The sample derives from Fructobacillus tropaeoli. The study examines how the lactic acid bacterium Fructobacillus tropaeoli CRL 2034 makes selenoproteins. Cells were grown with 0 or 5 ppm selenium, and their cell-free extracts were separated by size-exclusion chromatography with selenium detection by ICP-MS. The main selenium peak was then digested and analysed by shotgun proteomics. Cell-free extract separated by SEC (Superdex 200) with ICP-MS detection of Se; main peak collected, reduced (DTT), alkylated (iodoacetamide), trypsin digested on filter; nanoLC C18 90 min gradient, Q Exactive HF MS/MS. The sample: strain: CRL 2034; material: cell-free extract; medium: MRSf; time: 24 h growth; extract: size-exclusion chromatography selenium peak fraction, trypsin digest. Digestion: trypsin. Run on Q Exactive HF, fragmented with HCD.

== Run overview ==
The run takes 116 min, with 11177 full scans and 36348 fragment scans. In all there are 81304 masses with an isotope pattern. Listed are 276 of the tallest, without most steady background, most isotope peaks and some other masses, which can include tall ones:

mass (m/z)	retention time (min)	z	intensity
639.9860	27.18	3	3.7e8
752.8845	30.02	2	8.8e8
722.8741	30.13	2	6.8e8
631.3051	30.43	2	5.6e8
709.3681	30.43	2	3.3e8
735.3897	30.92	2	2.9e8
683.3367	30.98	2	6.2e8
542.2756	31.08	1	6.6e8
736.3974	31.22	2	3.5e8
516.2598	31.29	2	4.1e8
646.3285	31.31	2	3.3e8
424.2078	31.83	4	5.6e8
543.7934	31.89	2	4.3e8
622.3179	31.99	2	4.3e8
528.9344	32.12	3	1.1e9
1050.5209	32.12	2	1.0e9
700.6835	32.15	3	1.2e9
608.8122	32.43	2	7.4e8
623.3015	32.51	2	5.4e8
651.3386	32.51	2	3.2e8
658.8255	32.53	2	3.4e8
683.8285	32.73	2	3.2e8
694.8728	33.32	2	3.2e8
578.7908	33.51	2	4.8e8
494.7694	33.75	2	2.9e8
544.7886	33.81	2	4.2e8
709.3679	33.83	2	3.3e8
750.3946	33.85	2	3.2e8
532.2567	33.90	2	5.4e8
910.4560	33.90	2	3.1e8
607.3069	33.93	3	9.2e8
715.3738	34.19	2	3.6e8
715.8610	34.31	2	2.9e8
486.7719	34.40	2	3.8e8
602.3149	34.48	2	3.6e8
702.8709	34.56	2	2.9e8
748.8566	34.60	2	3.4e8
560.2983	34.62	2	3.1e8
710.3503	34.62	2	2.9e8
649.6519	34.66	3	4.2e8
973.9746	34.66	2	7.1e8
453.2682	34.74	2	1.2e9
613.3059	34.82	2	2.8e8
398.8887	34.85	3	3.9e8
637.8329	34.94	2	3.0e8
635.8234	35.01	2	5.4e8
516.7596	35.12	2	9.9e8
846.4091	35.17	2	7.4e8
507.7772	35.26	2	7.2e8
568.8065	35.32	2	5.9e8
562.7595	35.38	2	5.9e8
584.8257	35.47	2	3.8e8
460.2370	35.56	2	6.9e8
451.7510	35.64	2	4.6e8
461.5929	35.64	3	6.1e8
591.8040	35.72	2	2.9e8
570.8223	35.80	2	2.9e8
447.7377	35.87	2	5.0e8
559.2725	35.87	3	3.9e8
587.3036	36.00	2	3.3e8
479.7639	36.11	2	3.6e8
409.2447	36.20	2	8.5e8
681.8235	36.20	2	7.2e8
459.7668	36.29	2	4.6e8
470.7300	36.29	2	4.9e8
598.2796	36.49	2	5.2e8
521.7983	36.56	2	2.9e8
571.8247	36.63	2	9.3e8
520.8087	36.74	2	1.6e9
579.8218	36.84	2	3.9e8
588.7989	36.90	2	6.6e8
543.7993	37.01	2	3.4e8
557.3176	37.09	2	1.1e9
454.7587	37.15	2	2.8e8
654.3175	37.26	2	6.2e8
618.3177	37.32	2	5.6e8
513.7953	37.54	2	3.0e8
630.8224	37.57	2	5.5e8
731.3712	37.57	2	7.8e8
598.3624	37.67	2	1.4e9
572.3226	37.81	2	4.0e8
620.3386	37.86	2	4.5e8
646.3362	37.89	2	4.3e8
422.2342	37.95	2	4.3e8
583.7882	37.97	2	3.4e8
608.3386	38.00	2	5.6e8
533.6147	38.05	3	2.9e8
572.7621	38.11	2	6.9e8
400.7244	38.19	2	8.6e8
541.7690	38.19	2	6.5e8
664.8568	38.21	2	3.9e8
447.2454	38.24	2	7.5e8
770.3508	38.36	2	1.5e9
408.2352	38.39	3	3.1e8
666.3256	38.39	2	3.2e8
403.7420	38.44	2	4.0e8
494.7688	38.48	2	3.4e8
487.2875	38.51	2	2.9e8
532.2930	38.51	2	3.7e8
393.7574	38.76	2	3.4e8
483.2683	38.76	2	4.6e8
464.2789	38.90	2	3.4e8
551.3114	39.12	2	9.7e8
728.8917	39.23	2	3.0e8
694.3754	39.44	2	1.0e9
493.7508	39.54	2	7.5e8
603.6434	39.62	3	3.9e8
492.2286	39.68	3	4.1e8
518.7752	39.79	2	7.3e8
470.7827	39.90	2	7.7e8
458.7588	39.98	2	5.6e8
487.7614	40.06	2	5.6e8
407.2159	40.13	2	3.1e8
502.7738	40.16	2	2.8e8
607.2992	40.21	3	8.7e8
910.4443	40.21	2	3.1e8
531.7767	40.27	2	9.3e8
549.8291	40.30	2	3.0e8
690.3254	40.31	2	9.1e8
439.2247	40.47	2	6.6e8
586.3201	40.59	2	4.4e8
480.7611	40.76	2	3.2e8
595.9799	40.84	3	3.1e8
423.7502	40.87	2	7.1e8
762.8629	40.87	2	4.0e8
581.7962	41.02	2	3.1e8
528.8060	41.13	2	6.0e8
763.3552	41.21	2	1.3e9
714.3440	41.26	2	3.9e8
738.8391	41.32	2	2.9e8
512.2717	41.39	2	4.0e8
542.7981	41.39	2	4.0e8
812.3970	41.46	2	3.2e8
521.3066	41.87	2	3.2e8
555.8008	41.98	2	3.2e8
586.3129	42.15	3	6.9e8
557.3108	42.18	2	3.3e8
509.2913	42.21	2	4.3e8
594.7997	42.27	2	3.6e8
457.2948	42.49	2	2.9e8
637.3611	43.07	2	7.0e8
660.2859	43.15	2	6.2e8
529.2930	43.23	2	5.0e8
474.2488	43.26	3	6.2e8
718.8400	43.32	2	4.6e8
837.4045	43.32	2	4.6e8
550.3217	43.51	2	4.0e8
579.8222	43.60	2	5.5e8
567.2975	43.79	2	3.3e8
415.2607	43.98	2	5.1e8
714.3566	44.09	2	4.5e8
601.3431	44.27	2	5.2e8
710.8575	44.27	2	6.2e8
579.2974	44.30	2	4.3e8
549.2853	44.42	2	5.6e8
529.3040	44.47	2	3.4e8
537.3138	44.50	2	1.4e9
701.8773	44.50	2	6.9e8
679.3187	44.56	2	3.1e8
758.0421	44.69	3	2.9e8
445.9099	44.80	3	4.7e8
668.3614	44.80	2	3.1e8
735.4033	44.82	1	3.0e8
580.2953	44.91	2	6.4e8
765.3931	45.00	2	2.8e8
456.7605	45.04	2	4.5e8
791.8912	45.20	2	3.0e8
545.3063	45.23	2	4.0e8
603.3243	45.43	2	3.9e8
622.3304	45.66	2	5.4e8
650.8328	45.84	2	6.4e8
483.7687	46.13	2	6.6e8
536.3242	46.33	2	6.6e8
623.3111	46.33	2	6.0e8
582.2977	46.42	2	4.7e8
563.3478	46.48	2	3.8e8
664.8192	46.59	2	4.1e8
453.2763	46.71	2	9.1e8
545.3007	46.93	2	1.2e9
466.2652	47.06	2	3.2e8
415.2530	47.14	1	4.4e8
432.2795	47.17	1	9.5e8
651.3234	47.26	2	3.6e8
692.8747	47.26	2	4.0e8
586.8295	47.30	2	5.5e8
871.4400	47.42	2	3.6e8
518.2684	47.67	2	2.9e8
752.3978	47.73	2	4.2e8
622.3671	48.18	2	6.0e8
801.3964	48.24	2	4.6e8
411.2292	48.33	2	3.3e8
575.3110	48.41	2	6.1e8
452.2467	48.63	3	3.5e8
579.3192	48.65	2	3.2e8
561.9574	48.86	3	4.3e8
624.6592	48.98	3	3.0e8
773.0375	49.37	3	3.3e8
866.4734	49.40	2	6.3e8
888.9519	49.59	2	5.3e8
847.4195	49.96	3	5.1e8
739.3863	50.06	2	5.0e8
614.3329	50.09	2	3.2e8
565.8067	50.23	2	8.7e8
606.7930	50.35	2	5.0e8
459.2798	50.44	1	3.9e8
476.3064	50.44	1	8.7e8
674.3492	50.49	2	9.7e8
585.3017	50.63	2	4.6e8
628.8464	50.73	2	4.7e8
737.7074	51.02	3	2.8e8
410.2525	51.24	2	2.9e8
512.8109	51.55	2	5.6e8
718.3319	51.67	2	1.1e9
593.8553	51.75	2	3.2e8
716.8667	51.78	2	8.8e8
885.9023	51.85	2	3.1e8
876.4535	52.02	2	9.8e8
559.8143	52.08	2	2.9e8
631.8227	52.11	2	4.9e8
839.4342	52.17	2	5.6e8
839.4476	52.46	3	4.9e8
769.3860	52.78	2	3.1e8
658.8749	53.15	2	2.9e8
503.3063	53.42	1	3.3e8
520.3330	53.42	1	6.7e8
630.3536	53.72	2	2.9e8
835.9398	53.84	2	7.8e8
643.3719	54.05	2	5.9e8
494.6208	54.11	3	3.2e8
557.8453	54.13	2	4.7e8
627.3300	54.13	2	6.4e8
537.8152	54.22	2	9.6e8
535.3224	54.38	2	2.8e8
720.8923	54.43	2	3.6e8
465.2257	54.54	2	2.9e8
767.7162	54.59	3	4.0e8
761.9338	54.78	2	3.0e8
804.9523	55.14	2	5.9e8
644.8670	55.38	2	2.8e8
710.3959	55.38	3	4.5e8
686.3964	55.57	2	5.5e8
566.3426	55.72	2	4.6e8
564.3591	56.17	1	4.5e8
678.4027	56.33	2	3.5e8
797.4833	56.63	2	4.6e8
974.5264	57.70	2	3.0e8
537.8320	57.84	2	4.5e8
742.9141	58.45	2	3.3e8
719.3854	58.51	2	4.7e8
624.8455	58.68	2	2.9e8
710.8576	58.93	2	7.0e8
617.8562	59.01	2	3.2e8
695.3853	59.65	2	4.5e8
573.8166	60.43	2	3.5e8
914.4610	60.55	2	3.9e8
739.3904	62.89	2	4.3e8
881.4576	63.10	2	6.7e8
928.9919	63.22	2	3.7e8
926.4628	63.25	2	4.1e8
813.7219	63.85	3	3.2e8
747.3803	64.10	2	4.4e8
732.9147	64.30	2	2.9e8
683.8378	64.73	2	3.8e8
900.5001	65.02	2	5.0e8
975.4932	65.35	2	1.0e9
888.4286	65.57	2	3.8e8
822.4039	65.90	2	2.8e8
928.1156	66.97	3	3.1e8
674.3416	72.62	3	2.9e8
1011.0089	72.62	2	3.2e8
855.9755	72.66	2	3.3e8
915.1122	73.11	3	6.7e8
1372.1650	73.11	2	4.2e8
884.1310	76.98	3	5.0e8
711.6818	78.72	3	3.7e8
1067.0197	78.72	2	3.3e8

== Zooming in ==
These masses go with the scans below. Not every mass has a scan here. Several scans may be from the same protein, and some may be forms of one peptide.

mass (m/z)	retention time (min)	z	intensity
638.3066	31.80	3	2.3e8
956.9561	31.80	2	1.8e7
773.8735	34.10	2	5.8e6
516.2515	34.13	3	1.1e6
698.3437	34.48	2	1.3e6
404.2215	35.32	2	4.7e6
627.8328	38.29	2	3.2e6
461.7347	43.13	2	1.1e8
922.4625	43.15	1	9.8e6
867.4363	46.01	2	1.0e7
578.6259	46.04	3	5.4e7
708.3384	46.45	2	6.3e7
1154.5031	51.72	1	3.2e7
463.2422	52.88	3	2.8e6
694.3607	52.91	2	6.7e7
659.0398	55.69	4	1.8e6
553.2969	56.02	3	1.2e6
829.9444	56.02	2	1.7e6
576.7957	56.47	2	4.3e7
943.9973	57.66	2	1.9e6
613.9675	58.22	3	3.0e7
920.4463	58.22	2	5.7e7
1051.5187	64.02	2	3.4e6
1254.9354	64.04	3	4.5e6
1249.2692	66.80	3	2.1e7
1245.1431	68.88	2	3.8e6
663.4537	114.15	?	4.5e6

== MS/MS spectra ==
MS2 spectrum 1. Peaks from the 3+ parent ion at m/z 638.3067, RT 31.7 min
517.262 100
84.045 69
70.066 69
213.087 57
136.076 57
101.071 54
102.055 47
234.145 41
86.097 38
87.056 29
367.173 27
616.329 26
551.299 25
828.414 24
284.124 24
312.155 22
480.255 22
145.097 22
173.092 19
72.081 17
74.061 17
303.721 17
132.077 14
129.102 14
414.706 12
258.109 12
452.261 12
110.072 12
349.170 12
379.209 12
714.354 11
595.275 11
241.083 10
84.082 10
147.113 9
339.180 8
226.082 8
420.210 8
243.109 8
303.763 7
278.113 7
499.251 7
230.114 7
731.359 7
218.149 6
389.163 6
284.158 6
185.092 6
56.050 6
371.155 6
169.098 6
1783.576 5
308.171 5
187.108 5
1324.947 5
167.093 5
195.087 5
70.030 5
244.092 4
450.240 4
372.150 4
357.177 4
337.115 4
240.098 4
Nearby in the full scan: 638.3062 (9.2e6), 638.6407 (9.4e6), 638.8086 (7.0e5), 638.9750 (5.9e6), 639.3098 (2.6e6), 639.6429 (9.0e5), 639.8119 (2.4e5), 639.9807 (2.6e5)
Possible identities:
1. TAGHIAYNQEPDVPADSK - 99%
What each peak is: 147.113 = y1 | 74.061 = y1 2+ | 234.145 = y2 | 349.170 = y3 | 420.210 = y4 | 517.262 = y5 | 616.329 = y6 | 731.359 = y7 | 173.092 = b2 | 230.114 = b3 | 367.173 = b4 | 480.255 = b5 | 551.299 = b6 | 714.354 = b7 | 828.414 = b8 | 414.706 = b8 2+ | 129.102 = y1-H2O | 499.251 = y5-H2O | 357.177 = y7-H2O 2+ | 145.097 = a2 | 339.180 = a4 | 452.261 = a5 | 167.093 = internal GH-CO | 169.098 = internal PA | 185.092 = internal PD-CO | 195.087 = internal GH | 213.087 = internal PD | 240.098 = internal QE-H2O | 243.109 = internal NQ | 258.109 = internal QE | 278.113 = internal YN | 284.124 = internal PAD | 308.171 = internal GHI | 312.155 = internal PDV | 371.155 = internal PADS | 372.150 = internal NQE | 379.209 = internal AGHI | 595.275 = internal PDVPAD | 70.066 = imm(P) | 72.081 = imm(V) | 84.045 = imm(E-H2O) | 84.082 = imm(K-NH3) | 86.097 = imm(L/I) | 87.056 = imm(N) | 101.071 = imm(Q) | 102.055 = imm(E) | 110.072 = imm(H) | 136.076 = imm(Y)

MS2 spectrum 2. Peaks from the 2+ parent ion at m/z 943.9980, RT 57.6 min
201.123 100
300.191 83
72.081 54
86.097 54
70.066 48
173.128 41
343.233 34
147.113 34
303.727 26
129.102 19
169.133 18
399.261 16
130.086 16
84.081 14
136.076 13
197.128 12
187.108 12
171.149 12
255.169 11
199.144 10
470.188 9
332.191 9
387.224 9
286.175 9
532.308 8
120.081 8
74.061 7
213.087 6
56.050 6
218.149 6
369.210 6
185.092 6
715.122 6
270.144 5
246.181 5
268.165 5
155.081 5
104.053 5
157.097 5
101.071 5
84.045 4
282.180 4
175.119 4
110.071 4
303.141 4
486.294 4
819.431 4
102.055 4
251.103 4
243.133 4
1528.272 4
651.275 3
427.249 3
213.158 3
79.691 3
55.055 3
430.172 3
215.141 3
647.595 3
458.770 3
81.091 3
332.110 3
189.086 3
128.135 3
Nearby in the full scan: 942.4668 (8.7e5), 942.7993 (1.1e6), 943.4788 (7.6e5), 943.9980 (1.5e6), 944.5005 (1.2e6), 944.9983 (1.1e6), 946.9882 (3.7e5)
Possible identities:
1. SIVVSPDEQITWSLNAK - 99%
What each peak is: 147.113 = y1 | 218.149 = y2 | 332.191 = y3 | 532.308 = y5 | 819.431 = y7 | 201.123 = b2 | 300.191 = b3 | 399.261 = b4 | 486.294 = b5 | 129.102 = y1-H2O | 130.086 = y1-NH3 | 282.180 = b3-H2O | 173.128 = a2 | 157.097 = internal SP-CO | 171.149 = internal VV-CO | 185.092 = internal SP | 187.108 = internal VS | 197.128 = internal IT-H2O | 199.144 = internal VV | 213.087 = internal PD | 213.158 = internal IV | 215.141 = internal IT | 268.165 = internal VVS-H2O | 286.175 = internal VVS | 470.188 = internal PDEQ | 70.066 = imm(P) | 72.081 = imm(V) | 74.061 = imm(T) | 84.045 = imm(E-H2O) | 84.081 = imm(K-NH3) | 86.097 = imm(L/I) | 101.071 = imm(Q) | 102.055 = imm(E)

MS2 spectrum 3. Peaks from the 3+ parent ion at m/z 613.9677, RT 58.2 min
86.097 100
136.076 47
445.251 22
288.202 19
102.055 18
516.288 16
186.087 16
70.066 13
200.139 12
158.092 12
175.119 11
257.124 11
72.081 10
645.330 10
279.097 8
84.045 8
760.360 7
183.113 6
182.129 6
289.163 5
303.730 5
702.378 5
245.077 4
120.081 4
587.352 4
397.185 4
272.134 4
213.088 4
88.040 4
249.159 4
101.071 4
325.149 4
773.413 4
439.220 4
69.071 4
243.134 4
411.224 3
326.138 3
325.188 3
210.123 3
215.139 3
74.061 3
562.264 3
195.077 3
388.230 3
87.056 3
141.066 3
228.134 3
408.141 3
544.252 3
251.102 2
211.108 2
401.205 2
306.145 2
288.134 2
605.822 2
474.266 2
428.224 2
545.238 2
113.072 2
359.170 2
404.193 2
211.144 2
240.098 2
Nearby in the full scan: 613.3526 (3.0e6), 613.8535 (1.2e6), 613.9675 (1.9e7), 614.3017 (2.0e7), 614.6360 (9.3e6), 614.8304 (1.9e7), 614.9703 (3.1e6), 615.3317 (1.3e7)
Possible identities:
1. NAAFSALEIYDEAGVNR - 99%
What each peak is: 175.119 = y1 | 289.163 = y2 | 388.230 = y3 | 445.251 = y4 | 516.288 = y5 | 645.330 = y6 | 760.360 = y7 | 186.087 = b2 | 257.124 = b3 | 404.193 = b4 | 562.264 = b6 | 272.134 = y2-NH3 | 428.224 = y4-NH3 | 240.098 = b3-NH3 | 544.252 = b6-H2O | 545.238 = b6-NH3 | 87.056 = a1 | 158.092 = a2 | 215.139 = internal LE-CO | 228.134 = internal AGV | 243.134 = internal LE | 245.077 = internal DE | 251.102 = internal YD-CO | 279.097 = internal YD | 288.134 = internal AFS-H2O | 306.145 = internal AFS | 401.205 = internal SALE | 408.141 = internal YDE | 72.081 = imm(V) | 84.045 = imm(E-H2O) | 86.097 = imm(L/I) | 88.040 = imm(D) | 102.055 = imm(E) | 120.081 = imm(F) | 136.076 = imm(Y)

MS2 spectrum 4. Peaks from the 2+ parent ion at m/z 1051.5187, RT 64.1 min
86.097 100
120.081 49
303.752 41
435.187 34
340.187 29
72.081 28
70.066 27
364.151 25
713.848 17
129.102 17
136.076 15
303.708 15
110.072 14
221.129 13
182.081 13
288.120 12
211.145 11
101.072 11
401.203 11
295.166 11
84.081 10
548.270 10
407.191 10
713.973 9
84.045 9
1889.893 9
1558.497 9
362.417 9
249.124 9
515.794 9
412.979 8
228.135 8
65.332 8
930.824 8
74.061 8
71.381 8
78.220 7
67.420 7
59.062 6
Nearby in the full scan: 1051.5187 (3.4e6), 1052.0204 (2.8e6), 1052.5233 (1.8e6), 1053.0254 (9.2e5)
Possible identities:
1. FTDAISDVYAADKAPLEIY - 85%
What each peak is: 182.081 = y1 | 295.166 = y2 | 249.124 = b2 | 364.151 = b3 | 435.187 = b4 | 548.270 = b5 | 221.129 = a2 | 407.191 = a4 | 211.145 = internal PL | 288.120 = internal TDA | 340.187 = internal PLE | 401.203 = internal TDAI | 70.066 = imm(P) | 72.081 = imm(V) | 74.061 = imm(T) | 84.045 = imm(E-H2O) | 84.081 = imm(K-NH3) | 86.097 = imm(L/I) | 120.081 = imm(F) | 136.076 = imm(Y)

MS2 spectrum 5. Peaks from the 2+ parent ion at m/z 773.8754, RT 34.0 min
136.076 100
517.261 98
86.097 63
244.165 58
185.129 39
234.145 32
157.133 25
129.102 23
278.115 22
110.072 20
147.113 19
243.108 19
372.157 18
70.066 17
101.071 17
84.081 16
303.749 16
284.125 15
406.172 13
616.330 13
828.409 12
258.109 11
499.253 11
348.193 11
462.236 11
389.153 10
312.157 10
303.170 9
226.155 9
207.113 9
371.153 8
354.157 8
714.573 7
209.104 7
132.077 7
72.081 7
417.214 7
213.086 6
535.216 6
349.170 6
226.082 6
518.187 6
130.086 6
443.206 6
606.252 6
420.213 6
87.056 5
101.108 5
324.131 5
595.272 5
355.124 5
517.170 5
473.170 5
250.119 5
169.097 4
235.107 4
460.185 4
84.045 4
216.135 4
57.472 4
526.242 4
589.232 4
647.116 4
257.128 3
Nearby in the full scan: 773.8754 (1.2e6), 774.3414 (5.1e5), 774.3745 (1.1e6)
Against scan 1, this peptide measures about 366.16 Da lighter. Shared peaks include that scan's y1, y2, y3, y4, y5 and y6. Moved by the same mass: scan 1's b7 to 348.193 (b3 here).
Possible identities:
1. IAYNQEPDVPADSK - 99%
What each peak is: 147.113 = y1 | 234.145 = y2 | 349.170 = y3 | 420.213 = y4 | 517.261 = y5 | 616.330 = y6 | 828.409 = y8 | 185.129 = b2 | 348.193 = b3 | 462.236 = b4 | 129.102 = y1-H2O | 130.086 = y1-NH3 | 216.135 = y2-H2O | 499.253 = y5-H2O | 157.133 = a2 | 169.097 = internal PA | 207.113 = internal AY-CO | 213.086 = internal PD | 235.107 = internal AY | 243.108 = internal NQ | 250.119 = internal YN-CO | 258.109 = internal QE | 278.115 = internal YN | 284.125 = internal PAD | 312.157 = internal PDV | 371.153 = internal PADS | 406.172 = internal YNQ | 535.216 = internal YNQE | 595.272 = internal PDVPAD | 70.066 = imm(P) | 72.081 = imm(V) | 84.045 = imm(E-H2O) | 84.081 = imm(K-NH3) | 86.097 = imm(L/I) | 87.056 = imm(N) | 101.071 = imm(Q) | 101.108 = imm(K) | 136.076 = imm(Y)

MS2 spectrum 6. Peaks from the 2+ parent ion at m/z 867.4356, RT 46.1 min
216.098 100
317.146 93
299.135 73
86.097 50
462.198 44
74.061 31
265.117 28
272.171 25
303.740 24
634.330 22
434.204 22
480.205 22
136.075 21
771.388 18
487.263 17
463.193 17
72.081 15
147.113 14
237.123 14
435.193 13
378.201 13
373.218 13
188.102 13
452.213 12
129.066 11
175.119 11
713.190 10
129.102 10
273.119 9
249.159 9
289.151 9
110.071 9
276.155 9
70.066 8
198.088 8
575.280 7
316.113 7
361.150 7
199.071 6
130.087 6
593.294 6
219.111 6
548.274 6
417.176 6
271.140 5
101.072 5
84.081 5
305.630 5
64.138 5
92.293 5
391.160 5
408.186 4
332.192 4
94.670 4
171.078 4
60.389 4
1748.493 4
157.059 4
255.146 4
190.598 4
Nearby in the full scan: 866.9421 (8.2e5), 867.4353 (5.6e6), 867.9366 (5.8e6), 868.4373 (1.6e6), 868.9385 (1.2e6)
Possible identities:
1. TNTYIAGELHFNTPR - 99%
What each peak is: 175.119 = y1 | 272.171 = y2 | 373.218 = y3 | 487.263 = y4 | 634.330 = y5 | 771.388 = y6 | 216.098 = b2 | 317.146 = b3 | 480.205 = b4 | 593.294 = b5 | 255.146 = y2-NH3 | 198.088 = b2-H2O | 199.071 = b2-NH3 | 299.135 = b3-H2O | 462.198 = b4-H2O | 575.280 = b5-H2O | 74.061 = a1 | 188.102 = a2 | 289.151 = a3 | 452.213 = a4 | 101.072 = internal AG-CO | 129.066 = internal AG | 237.123 = internal TY-CO | 265.117 = internal TY | 378.201 = internal TYI | 70.066 = imm(P) | 86.097 = imm(L/I) | 110.071 = imm(H) | 136.075 = imm(Y)

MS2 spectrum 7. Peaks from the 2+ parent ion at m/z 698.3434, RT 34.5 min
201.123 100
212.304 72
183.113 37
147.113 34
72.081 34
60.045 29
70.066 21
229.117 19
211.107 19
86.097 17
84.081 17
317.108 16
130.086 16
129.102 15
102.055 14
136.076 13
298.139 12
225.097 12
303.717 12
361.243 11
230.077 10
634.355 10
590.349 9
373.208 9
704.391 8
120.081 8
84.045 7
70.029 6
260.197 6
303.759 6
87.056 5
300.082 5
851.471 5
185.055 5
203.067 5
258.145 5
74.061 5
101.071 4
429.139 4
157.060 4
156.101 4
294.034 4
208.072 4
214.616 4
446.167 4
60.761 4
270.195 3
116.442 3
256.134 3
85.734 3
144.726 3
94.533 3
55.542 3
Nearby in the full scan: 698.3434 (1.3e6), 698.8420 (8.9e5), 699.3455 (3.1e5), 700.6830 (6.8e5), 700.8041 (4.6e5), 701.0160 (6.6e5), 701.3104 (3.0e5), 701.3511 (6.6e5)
Possible identities:
1. EVSDNFNTQTIK - 99%
What each peak is: 147.113 = y1 | 260.197 = y2 | 361.243 = y3 | 590.349 = y5 | 704.391 = y6 | 229.117 = b2 | 129.102 = y1-H2O | 130.086 = y1-NH3 | 211.107 = b2-H2O | 298.139 = b3-H2O | 102.055 = a1 | 201.123 = a2 | 185.055 = internal SD-H2O | 203.067 = internal SD | 230.077 = internal DN | 317.108 = internal SDN | 60.045 = imm(S) | 72.081 = imm(V) | 74.061 = imm(T) | 84.045 = imm(E-H2O) | 84.081 = imm(K-NH3) | 86.097 = imm(L/I) | 87.056 = imm(N) | 101.071 = imm(Q) | 120.081 = imm(F)

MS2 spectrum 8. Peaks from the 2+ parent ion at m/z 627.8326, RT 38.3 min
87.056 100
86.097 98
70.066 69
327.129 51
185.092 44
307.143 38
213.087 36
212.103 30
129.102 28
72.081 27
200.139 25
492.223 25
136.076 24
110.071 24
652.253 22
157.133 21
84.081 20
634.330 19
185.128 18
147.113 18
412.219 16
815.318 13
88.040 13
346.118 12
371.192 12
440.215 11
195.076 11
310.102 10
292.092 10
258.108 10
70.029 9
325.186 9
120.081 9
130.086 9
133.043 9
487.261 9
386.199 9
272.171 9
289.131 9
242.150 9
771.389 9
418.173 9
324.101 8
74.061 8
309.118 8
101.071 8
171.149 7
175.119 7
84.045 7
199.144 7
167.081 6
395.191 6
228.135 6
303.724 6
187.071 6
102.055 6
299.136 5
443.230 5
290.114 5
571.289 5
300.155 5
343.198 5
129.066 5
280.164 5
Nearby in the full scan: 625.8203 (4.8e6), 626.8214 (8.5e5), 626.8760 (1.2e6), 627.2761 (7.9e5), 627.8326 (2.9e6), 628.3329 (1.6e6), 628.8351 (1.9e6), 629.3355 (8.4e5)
Relative to scan 6, this peptide measures about 479.21 Da lighter. Shared peaks include scan 6's y1, y2, y4, y5 and y6.
Possible identities:
1. IAGELHFNTPR - 95%
What each peak is: 175.119 = y1 | 272.171 = y2 | 487.261 = y4 | 634.330 = y5 | 771.389 = y6 | 386.199 = y6 2+ | 571.289 = y10 2+ | 185.128 = b2 | 242.150 = b3 | 371.192 = b4 | 157.133 = a2 | 343.198 = a4 | 258.108 = internal AGE | 300.155 = internal GEL | 70.066 = imm(P) | 74.061 = imm(T) | 84.045 = imm(E-H2O) | 86.097 = imm(L/I) | 87.056 = imm(N) | 102.055 = imm(E) | 110.071 = imm(H) | 120.081 = imm(F)

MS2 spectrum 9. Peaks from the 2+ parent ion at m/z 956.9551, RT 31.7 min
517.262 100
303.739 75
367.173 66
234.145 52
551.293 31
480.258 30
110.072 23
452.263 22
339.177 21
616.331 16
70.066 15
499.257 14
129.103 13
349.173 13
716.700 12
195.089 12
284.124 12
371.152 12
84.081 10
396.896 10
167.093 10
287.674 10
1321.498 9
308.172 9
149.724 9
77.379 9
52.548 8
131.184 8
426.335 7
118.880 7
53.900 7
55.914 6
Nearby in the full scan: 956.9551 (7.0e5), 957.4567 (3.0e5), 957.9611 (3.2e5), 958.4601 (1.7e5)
The same neutral mass as scan 1, in a different charge state and at about the same time. The peaks in common include scan 1's b4, b5, b6, y2, y3, y5 and y6.
Possible identities:
1. TAGHIAYNQEPDVPADSK - 90%
What each peak is: 234.145 = y2 | 349.173 = y3 | 517.262 = y5 | 616.331 = y6 | 367.173 = b4 | 480.258 = b5 | 551.293 = b6 | 129.103 = y1-H2O | 339.177 = a4 | 452.263 = a5 | 167.093 = internal GH-CO | 195.089 = internal GH | 284.124 = internal PAD | 308.172 = internal GHI | 70.066 = imm(P) | 84.081 = imm(K-NH3) | 110.072 = imm(H)

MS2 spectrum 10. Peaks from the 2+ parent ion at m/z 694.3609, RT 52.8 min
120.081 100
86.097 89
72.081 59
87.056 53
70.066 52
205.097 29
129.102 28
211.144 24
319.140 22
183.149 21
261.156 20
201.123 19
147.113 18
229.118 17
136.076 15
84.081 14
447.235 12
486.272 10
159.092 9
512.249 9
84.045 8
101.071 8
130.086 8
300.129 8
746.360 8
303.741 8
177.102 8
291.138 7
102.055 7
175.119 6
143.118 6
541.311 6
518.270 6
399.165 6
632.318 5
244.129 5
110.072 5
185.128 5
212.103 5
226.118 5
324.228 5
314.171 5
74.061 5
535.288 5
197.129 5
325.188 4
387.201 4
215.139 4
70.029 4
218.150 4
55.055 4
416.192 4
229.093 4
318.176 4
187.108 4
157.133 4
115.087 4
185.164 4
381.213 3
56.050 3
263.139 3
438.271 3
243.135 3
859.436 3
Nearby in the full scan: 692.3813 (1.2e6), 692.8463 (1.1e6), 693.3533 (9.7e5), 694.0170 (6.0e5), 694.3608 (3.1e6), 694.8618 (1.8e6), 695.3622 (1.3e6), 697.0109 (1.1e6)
Possible identities:
1. FGNPLINNAWNK - 99%
What each peak is: 147.113 = y1 | 261.156 = y2 | 447.235 = y3 | 518.270 = y4 | 632.318 = y5 | 746.360 = y6 | 859.436 = y7 | 535.288 = y9 2+ | 205.097 = b2 | 319.140 = b3 | 416.192 = b4 | 129.102 = y1-H2O | 130.086 = y1-NH3 | 244.129 = y2-NH3 | 399.165 = b4-NH3 | 512.249 = b5-NH3 | 177.102 = a2 | 183.149 = internal PL-CO | 211.144 = internal PL | 212.103 = internal NP | 229.093 = internal NN | 300.129 = internal NNA | 324.228 = internal PLI | 325.188 = internal NPL | 438.271 = internal NPLI | 70.066 = imm(P) | 84.081 = imm(K-NH3) | 86.097 = imm(L/I) | 87.056 = imm(N) | 120.081 = imm(F) | 159.092 = imm(W)

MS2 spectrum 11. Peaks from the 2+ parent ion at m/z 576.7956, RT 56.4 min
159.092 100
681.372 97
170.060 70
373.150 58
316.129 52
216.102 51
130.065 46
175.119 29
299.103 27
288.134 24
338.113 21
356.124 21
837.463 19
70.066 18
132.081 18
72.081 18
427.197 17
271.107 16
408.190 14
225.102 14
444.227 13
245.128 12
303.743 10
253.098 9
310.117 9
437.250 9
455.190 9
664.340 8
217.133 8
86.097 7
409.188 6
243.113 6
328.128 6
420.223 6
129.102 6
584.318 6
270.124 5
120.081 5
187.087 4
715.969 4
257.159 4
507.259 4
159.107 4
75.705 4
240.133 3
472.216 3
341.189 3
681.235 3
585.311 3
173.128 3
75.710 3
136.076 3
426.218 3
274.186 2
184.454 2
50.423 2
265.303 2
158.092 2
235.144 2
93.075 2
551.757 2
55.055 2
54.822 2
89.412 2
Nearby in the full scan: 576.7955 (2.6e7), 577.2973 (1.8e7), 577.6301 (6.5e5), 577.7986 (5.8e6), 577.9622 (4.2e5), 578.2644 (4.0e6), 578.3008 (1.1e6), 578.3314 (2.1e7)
Possible identities:
1. WEGVPFYVR - 99%
What each peak is: 175.119 = y1 | 274.186 = y2 | 437.250 = y3 | 584.318 = y4 | 681.372 = y5 | 341.189 = y5 2+ | 837.463 = y7 | 316.129 = b2 | 373.150 = b3 | 472.216 = b4 | 158.092 = y1-NH3 | 257.159 = y2-NH3 | 420.223 = y3-NH3 | 664.340 = y5-NH3 | 288.134 = a2 | 217.133 = internal PF-CO | 245.128 = internal PF | 408.190 = internal PFY | 507.259 = internal VPFY | 70.066 = imm(P) | 72.081 = imm(V) | 120.081 = imm(F) | 136.076 = imm(Y) | 159.092 = imm(W)

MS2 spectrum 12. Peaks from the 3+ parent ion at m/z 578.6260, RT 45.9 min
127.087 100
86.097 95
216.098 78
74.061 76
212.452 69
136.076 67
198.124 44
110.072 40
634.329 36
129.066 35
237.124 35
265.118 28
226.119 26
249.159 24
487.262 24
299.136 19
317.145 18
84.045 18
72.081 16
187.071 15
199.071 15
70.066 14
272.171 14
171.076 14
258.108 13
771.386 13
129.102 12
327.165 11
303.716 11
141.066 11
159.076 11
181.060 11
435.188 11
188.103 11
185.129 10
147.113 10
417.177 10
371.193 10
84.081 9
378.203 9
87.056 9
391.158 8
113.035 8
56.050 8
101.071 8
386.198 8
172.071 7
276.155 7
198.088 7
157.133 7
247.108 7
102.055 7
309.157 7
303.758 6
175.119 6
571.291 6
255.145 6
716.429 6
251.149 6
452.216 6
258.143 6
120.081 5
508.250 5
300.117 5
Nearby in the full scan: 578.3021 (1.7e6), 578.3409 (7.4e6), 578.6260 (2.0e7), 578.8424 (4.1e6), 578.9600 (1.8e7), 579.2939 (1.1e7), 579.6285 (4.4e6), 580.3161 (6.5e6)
Same neutral mass as scan 6, at another charge and at about the same time. Shared peaks include scan 6's b2, b3, y1, y2, y4, y5 and y6.
Possible identities:
1. TNTYIAGELHFNTPR - 99%
What each peak is: 175.119 = y1 | 272.171 = y2 | 487.262 = y4 | 634.329 = y5 | 771.386 = y6 | 386.198 = y6 2+ | 571.291 = y10 2+ | 216.098 = b2 | 317.145 = b3 | 255.145 = y2-NH3 | 309.157 = y5-NH3 2+ | 198.088 = b2-H2O | 199.071 = b2-NH3 | 299.136 = b3-H2O | 300.117 = b3-NH3 | 74.061 = a1 | 188.103 = a2 | 101.071 = internal AG-CO | 129.066 = internal AG | 157.133 = internal IA-CO | 159.076 = internal GE-CO | 185.129 = internal IA | 187.071 = internal GE | 237.124 = internal TY-CO | 247.108 = internal TY-H2O | 251.149 = internal LH | 258.108 = internal AGE | 265.118 = internal TY | 371.193 = internal IAGE | 378.203 = internal TYI | 70.066 = imm(P) | 84.045 = imm(E-H2O) | 86.097 = imm(L/I) | 87.056 = imm(N) | 102.055 = imm(E) | 110.072 = imm(H) | 120.081 = imm(F) | 136.076 = imm(Y)

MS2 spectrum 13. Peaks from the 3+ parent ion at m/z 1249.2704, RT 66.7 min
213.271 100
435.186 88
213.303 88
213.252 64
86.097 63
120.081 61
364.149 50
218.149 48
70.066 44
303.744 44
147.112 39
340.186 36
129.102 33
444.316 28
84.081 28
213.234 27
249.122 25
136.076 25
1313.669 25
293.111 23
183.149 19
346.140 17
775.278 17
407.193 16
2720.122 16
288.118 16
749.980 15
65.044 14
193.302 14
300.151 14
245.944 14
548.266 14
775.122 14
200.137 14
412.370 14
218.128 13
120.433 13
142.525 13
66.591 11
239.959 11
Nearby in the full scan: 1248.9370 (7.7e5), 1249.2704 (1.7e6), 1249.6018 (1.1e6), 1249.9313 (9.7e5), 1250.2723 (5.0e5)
Possible identities:
1. FTDAISDVYAADKAPLEIYESDTMGPQAADDLLAK as its M+1 isotope - 60%
What each peak is: 147.112 = y1 | 218.149 = y2 | 444.316 = y4 | 249.122 = b2 | 364.149 = b3 | 435.186 = b4 | 548.266 = b5 | 129.102 = y1-H2O | 200.137 = y2-H2O | 346.140 = b3-H2O | 407.193 = a4 | 288.118 = internal TDA | 293.111 = internal YE | 340.186 = internal PLE | 70.066 = imm(P) | 84.081 = imm(K-NH3) | 86.097 = imm(L/I) | 120.081 = imm(F) | 136.076 = imm(Y)

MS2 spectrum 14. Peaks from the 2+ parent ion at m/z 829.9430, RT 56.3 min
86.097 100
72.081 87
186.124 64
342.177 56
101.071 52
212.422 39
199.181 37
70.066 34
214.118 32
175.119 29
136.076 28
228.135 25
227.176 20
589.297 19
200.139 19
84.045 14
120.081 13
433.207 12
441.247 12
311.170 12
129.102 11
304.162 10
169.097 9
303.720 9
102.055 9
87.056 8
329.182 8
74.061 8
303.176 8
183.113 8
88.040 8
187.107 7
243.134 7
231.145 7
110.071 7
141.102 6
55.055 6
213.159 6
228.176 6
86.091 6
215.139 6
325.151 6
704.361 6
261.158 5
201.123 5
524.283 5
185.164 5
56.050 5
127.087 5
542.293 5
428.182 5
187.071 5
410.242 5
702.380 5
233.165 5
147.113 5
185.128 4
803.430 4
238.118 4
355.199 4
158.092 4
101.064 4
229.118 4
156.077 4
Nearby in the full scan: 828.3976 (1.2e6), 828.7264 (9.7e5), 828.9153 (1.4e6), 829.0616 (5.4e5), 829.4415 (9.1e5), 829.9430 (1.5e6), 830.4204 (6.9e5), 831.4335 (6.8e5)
Possible identities:
1. NVQVTLAETLGVEER as its M+1 isotope - 99%
What each peak is: 175.119 = y1 | 304.162 = y2 | 433.207 = y3 | 589.297 = y5 | 702.380 = y6 | 803.430 = y7 | 214.118 = b2 | 342.177 = b3 | 441.247 = b4 | 542.293 = b5 | 158.092 = y1-NH3 | 325.151 = b3-NH3 | 524.283 = b5-H2O | 87.056 = a1 | 186.124 = a2 | 183.113 = internal VT-H2O | 185.128 = internal LA | 200.139 = internal VQ-CO | 201.123 = internal VT | 215.139 = internal TL | 228.135 = internal VQ | 229.118 = internal VE | 311.170 = internal QVT-H2O | 329.182 = internal QVT | 72.081 = imm(V) | 74.061 = imm(T) | 84.045 = imm(E-H2O) | 86.097 = imm(L/I) | 101.071 = imm(Q) | 102.055 = imm(E)

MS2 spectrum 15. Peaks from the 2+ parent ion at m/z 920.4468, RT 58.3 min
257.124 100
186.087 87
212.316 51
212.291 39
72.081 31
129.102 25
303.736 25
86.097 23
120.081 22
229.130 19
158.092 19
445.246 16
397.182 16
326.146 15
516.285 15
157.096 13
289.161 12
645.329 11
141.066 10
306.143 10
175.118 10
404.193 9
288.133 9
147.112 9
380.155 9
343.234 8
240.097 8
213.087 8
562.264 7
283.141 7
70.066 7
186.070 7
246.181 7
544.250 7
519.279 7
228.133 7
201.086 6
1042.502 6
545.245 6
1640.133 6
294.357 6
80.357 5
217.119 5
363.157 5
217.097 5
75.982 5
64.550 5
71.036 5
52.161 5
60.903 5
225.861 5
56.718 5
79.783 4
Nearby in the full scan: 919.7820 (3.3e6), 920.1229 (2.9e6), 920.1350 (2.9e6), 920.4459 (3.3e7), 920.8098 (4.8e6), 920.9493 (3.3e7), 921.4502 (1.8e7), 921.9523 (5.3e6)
The same neutral mass as scan 3, in a different charge state and at about the same time. Recurring here: that scan's b3, b4, b6, y1, y2, y4, y5 and y6.
Possible identities:
1. NAAFSALEIYDEAGVNR - 99%
What each peak is: 175.118 = y1 | 289.161 = y2 | 445.246 = y4 | 516.285 = y5 | 645.329 = y6 | 186.087 = b2 | 257.124 = b3 | 404.193 = b4 | 562.264 = b6 | 240.097 = b3-NH3 | 544.250 = b6-H2O | 158.092 = a2 | 229.130 = a3 | 129.102 = internal GV-CO | 157.096 = internal GV | 201.086 = internal EA | 228.133 = internal AGV | 288.133 = internal AFS-H2O | 306.143 = internal AFS | 519.279 = internal LEIY | 72.081 = imm(V) | 86.097 = imm(L/I) | 120.081 = imm(F)

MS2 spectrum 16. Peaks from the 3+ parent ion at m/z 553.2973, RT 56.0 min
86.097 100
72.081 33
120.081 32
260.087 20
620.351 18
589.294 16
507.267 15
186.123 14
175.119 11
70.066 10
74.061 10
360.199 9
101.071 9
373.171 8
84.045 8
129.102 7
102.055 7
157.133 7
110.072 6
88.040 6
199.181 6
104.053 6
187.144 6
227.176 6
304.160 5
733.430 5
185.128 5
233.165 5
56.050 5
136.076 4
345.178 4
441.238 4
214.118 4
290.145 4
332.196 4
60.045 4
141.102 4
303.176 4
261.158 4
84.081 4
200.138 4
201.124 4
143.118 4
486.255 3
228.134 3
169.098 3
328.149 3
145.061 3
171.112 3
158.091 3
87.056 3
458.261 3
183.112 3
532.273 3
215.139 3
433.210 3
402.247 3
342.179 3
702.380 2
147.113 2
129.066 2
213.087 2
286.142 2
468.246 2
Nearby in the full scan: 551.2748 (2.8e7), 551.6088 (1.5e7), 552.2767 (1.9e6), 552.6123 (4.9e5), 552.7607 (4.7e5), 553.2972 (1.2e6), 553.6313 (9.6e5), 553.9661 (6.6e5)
Possible identities:
1. NVQVTLAETLGVEER - 99%
What each peak is: 175.119 = y1 | 304.160 = y2 | 433.210 = y3 | 532.273 = y4 | 589.294 = y5 | 702.380 = y6 | 214.118 = b2 | 342.179 = b3 | 441.238 = b4 | 158.091 = y1-NH3 | 286.142 = y5-H2O 2+ | 87.056 = a1 | 186.123 = a2 | 143.118 = internal LG-CO | 157.133 = internal LA-CO | 171.112 = internal LG | 183.112 = internal VT-H2O | 185.128 = internal LA | 187.144 = internal TL-CO | 200.138 = internal VQ-CO | 201.124 = internal VT | 215.139 = internal TL | 228.134 = internal VQ | 72.081 = imm(V) | 74.061 = imm(T) | 84.045 = imm(E-H2O) | 86.097 = imm(L/I) | 101.071 = imm(Q) | 102.055 = imm(E)

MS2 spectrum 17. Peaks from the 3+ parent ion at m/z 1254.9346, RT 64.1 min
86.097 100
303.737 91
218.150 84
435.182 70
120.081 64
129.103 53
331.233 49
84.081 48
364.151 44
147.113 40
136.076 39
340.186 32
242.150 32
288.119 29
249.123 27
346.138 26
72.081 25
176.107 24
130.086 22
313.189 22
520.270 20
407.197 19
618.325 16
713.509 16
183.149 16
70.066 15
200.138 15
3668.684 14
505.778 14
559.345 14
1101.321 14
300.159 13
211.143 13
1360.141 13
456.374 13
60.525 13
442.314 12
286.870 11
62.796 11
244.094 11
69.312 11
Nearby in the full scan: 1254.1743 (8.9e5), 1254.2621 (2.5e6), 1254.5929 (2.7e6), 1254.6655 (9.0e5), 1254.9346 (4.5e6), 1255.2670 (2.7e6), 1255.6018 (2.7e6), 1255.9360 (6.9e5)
Possible identities:
1. FTDAISDVYAADKAPLEIYESDTM(ox)GPQAADDLLAK as its M+2 isotope - 60%
What each peak is: 147.113 = y1 | 218.150 = y2 | 331.233 = y3 | 559.345 = y5 | 249.123 = b2 | 364.151 = b3 | 435.182 = b4 | 129.103 = y1-H2O | 130.086 = y1-NH3 | 200.138 = y2-H2O | 346.138 = b3-H2O | 183.149 = internal PL-CO | 211.143 = internal PL | 288.119 = internal TDA | 340.186 = internal PLE | 70.066 = imm(P) | 72.081 = imm(V) | 84.081 = imm(K-NH3) | 86.097 = imm(L/I) | 120.081 = imm(F) | 136.076 = imm(Y)

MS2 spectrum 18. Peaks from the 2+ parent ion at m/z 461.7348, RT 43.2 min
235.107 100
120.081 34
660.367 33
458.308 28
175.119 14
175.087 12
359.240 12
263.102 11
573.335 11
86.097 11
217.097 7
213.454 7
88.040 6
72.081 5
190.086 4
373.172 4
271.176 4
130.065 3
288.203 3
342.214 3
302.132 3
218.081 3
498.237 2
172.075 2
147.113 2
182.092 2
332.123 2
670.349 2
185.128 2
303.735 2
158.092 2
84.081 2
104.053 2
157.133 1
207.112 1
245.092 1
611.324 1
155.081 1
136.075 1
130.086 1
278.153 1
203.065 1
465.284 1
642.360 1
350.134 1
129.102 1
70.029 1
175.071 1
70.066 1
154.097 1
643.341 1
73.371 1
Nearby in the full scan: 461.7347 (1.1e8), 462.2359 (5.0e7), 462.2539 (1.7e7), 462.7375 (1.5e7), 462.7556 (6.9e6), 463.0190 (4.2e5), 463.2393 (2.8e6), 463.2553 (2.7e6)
Possible identities:
1. DFSDVAIR - 99%
What each peak is: 175.119 = y1 | 288.203 = y2 | 359.240 = y3 | 458.308 = y4 | 573.335 = y5 | 660.367 = y6 | 263.102 = b2 | 350.134 = b3 | 158.092 = y1-NH3 | 271.176 = y2-NH3 | 342.214 = y3-NH3 | 642.360 = y6-H2O | 643.341 = y6-NH3 | 245.092 = b2-H2O | 332.123 = b3-H2O | 88.040 = a1 | 235.107 = a2 | 157.133 = internal AI-CO | 175.071 = internal SD-CO | 185.128 = internal AI | 203.065 = internal SD | 302.132 = internal SDV | 373.172 = internal SDVA | 72.081 = imm(V) | 86.097 = imm(L/I) | 120.081 = imm(F)

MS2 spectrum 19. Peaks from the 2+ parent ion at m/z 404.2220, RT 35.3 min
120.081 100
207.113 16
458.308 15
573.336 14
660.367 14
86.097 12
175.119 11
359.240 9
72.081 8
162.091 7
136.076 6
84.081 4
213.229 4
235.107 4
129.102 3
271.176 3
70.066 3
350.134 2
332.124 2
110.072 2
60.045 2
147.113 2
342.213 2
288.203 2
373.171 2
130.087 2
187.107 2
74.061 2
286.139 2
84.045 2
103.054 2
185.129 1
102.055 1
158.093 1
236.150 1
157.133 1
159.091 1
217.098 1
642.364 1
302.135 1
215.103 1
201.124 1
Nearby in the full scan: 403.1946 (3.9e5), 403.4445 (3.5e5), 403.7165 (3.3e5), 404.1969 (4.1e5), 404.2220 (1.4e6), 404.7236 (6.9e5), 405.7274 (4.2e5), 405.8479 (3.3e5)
Compared with scan 18, this peptide measures about 115.03 Da lighter. Recurring here: scan 18's y1, y2, y3, y4, y5 and y6. Moved by the same mass: that scan's b3 to 235.107 (b2 here).
Possible identities:
1. FSDVAIR - 99%
What each peak is: 175.119 = y1 | 288.203 = y2 | 359.240 = y3 | 458.308 = y4 | 573.336 = y5 | 660.367 = y6 | 235.107 = b2 | 350.134 = b3 | 158.093 = y1-NH3 | 271.176 = y2-NH3 | 342.213 = y3-NH3 | 217.098 = b2-H2O | 332.124 = b3-H2O | 207.113 = a2 | 157.133 = internal AI-CO | 185.129 = internal AI | 187.107 = internal DV-CO | 215.103 = internal DV | 286.139 = internal DVA | 302.135 = internal SDV | 373.171 = internal SDVA | 60.045 = imm(S) | 72.081 = imm(V) | 86.097 = imm(L/I) | 120.081 = imm(F)

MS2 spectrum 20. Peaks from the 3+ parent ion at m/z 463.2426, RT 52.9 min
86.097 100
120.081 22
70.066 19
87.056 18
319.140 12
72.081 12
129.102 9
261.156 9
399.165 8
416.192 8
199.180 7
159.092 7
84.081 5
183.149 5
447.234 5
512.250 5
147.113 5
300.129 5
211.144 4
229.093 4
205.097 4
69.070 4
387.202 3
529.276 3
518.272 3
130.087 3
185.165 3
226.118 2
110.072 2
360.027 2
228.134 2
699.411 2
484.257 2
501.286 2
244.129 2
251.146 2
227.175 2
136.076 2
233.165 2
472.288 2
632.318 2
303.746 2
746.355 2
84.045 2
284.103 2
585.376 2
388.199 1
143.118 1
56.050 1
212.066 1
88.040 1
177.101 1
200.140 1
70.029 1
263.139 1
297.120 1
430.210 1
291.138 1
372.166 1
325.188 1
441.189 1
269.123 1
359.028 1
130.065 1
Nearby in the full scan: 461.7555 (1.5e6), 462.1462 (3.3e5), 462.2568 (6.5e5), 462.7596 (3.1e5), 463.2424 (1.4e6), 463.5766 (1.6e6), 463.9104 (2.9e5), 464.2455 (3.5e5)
The same neutral mass as scan 10, in a different charge state and at about the same time. The peaks in common include scan 10's b3, b4, y1, y2, y3, y4, y5 and y6.
Possible identities:
1. FGNPLINNAWNK - 99%
What each peak is: 147.113 = y1 | 261.156 = y2 | 447.234 = y3 | 518.272 = y4 | 632.318 = y5 | 746.355 = y6 | 205.097 = b2 | 319.140 = b3 | 416.192 = b4 | 529.276 = b5 | 129.102 = y1-H2O | 130.087 = y1-NH3 | 244.129 = y2-NH3 | 430.210 = y3-NH3 | 399.165 = b4-NH3 | 512.250 = b5-NH3 | 177.101 = a2 | 388.199 = a4 | 183.149 = internal PL-CO | 199.180 = internal LI-CO | 200.140 = internal IN-CO | 211.144 = internal PL | 227.175 = internal LI | 228.134 = internal IN | 229.093 = internal NN | 269.123 = internal GNP | 300.129 = internal NNA | 325.188 = internal NPL | 372.166 = internal NAW | 70.066 = imm(P) | 84.081 = imm(K-NH3) | 86.097 = imm(L/I) | 87.056 = imm(N) | 120.081 = imm(F) | 159.092 = imm(W)

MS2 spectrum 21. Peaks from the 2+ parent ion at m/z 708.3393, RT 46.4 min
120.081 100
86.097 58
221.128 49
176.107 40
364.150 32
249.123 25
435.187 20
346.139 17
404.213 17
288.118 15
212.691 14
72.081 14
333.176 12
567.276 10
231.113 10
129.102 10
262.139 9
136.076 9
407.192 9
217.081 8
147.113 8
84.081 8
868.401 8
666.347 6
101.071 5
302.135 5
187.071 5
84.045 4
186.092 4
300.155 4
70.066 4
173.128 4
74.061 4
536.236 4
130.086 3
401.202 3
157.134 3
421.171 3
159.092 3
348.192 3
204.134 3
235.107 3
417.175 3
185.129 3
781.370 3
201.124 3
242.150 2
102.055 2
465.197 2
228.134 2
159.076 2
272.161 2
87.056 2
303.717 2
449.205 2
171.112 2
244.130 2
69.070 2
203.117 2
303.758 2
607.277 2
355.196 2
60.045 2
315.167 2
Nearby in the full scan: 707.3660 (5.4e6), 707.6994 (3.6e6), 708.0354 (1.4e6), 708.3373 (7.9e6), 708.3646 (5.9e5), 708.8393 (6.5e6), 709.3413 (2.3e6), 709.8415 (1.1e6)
Compared with scan 4, the neutral mass is about 686.36 Da lighter. Recurring here: scan 4's b2, b3 and b4.
Possible identities:
1. FTDAISDVYAADK - 99%
What each peak is: 147.113 = y1 | 262.139 = y2 | 333.176 = y3 | 404.213 = y4 | 567.276 = y5 | 666.347 = y6 | 781.370 = y7 | 868.401 = y8 | 249.123 = b2 | 364.150 = b3 | 435.187 = b4 | 129.102 = y1-H2O | 130.086 = y1-NH3 | 244.130 = y2-H2O | 315.167 = y3-H2O | 231.113 = b2-H2O | 346.139 = b3-H2O | 417.175 = b4-H2O | 221.128 = a2 | 407.192 = a4 | 157.134 = internal AI-CO | 159.076 = internal DA-CO | 173.128 = internal IS-CO | 185.129 = internal AI | 187.071 = internal DA | 201.124 = internal IS | 217.081 = internal TD | 235.107 = internal YA | 272.161 = internal AIS | 288.118 = internal TDA | 300.155 = internal DAI | 302.135 = internal SDV | 401.202 = internal TDAI | 421.171 = internal YAAD | 449.205 = internal DVYA | 465.197 = internal SDVY | 60.045 = imm(S) | 72.081 = imm(V) | 74.061 = imm(T) | 84.081 = imm(K-NH3) | 86.097 = imm(L/I) | 120.081 = imm(F) | 136.076 = imm(Y)

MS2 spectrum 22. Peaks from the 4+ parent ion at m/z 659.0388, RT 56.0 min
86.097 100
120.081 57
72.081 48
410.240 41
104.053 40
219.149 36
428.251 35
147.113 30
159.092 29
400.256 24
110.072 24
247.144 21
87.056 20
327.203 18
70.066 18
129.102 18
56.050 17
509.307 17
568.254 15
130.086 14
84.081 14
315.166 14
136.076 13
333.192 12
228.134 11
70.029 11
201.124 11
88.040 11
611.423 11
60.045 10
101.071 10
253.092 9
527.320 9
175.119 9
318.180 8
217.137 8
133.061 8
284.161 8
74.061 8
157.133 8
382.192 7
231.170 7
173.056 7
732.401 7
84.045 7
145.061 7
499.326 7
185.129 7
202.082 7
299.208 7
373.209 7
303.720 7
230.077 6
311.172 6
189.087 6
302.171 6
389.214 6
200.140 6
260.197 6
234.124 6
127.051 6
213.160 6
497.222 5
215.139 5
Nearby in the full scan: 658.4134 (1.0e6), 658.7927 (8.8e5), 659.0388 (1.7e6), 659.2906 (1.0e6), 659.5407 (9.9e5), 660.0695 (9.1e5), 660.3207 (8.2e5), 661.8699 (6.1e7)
Possible identities:
1. MLHDAMDGN(deam)GSNFADWHGVATAWK as its M+1 isotope - 40%
2. MLHDAMDGNGSN(deam)FADWHGVATAWK as its M+1 isotope - 10%
What each peak is (best match): 147.113 = y1 | 74.061 = y1 2+ | 333.192 = y2 | 732.401 = y7 | 382.192 = b3 | 497.222 = b4 | 568.254 = b5 | 129.102 = y1-H2O | 130.086 = y1-NH3 | 217.137 = a2 | 127.051 = internal GS-H2O | 145.061 = internal GS | 173.056 = internal DG | 202.082 = internal SN | 228.134 = internal GVA | 230.077 = internal GN(deam)G | 253.092 = internal HD | 60.045 = imm(S) | 72.081 = imm(V) | 84.081 = imm(K-NH3) | 86.097 = imm(L/I) | 87.056 = imm(N) | 88.040 = imm(D) | 104.053 = imm(M) | 110.072 = imm(H) | 120.081 = imm(F) | 159.092 = imm(W)

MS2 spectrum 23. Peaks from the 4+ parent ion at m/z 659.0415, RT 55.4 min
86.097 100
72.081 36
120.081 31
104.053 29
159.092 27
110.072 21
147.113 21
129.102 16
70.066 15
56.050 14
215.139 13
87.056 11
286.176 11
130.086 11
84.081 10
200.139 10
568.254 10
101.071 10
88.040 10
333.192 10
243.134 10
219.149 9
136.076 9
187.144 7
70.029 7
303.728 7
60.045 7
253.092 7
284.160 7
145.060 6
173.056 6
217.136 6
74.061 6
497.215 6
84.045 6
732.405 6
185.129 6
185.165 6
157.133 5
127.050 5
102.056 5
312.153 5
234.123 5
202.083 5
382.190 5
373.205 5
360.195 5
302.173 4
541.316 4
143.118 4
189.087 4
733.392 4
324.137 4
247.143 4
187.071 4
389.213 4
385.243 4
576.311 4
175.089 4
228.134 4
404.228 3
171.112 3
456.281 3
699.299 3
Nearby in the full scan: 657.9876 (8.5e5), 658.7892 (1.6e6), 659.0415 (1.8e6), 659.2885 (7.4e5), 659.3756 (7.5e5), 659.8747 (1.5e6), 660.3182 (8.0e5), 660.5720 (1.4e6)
Possible identities:
1. MLHDAMDGN(deam)GSNFADWHGVATAWK as its M+1 isotope - 70%
2. MLHDAMDGNGSN(deam)FADWHGVATAWK as its M+1 isotope - 15%
What each peak is (best match): 147.113 = y1 | 74.061 = y1 2+ | 333.192 = y2 | 404.228 = y3 | 576.311 = y5 | 732.405 = y7 | 382.190 = b3 | 497.215 = b4 | 568.254 = b5 | 699.299 = b6 | 129.102 = y1-H2O | 130.086 = y1-NH3 | 217.136 = a2 | 127.050 = internal GS-H2O | 143.118 = internal VA-CO | 145.060 = internal GS | 171.112 = internal VA | 173.056 = internal DG | 187.071 = internal DA | 202.083 = internal SN | 228.134 = internal GVA | 253.092 = internal HD | 60.045 = imm(S) | 72.081 = imm(V) | 84.081 = imm(K-NH3) | 86.097 = imm(L/I) | 87.056 = imm(N) | 88.040 = imm(D) | 104.053 = imm(M) | 110.072 = imm(H) | 120.081 = imm(F) | 159.092 = imm(W)

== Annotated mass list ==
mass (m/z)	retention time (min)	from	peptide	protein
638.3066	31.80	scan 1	TAGHIAYNQEPDVPADSK	zwf
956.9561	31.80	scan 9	TAGHIAYNQEPDVPADSK	zwf
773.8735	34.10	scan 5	IAYNQEPDVPADSK	zwf
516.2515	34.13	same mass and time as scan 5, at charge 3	IAYNQEPDVPADSK	zwf
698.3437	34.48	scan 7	EVSDNFNTQTIK	zwf
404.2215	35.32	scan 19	FSDVAIR	zwf
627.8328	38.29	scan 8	IAGELHFNTPR	zwf
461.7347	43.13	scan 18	DFSDVAIR	zwf
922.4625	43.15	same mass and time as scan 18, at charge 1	DFSDVAIR	zwf
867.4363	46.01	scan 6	TNTYIAGELHFNTPR	zwf
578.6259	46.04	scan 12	TNTYIAGELHFNTPR	zwf
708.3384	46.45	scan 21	FTDAISDVYAADK	zwf
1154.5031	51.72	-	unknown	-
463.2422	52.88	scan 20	FGNPLINNAWNK	zwf
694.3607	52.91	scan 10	FGNPLINNAWNK	zwf
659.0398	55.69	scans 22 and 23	MLHDAMDGN(deam)GSNFADWHGVATAWK as its M+1 isotope (uncertain)	zwf
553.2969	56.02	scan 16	NVQVTLAETLGVEER	zwf
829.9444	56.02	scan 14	NVQVTLAETLGVEER as its M+1 isotope	zwf
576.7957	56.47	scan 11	WEGVPFYVR	zwf
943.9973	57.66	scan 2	SIVVSPDEQITWSLNAK	zwf
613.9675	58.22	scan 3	NAAFSALEIYDEAGVNR	zwf
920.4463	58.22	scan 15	NAAFSALEIYDEAGVNR	zwf
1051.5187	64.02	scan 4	FTDAISDVYAADKAPLEIY	zwf
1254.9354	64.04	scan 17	FTDAISDVYAADKAPLEIYESDTM(ox)GPQAADDLLAK as its M+2 isotope (uncertain)	zwf, if the peptide is right
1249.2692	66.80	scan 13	FTDAISDVYAADKAPLEIYESDTMGPQAADDLLAK as its M+1 isotope (uncertain)	zwf, if the peptide is right
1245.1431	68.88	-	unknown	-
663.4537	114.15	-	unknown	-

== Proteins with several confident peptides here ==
- Scans 1, 2, 3, 4, 5, 6, 7, 8, 9, 10, 11, 12, 14, 15, 16, 18, 19, 20, 21 and 23: 15 peptides of Glucose-6-phosphate 1-dehydrogenase (zwf, A0ABN9YYD4). These scans cover residues 193-204, 209-223, 255-262, 266-282, 294-335, 370-398 and 418-460 of its 486 residues. Scans 13, 17 and 22 may belong here too.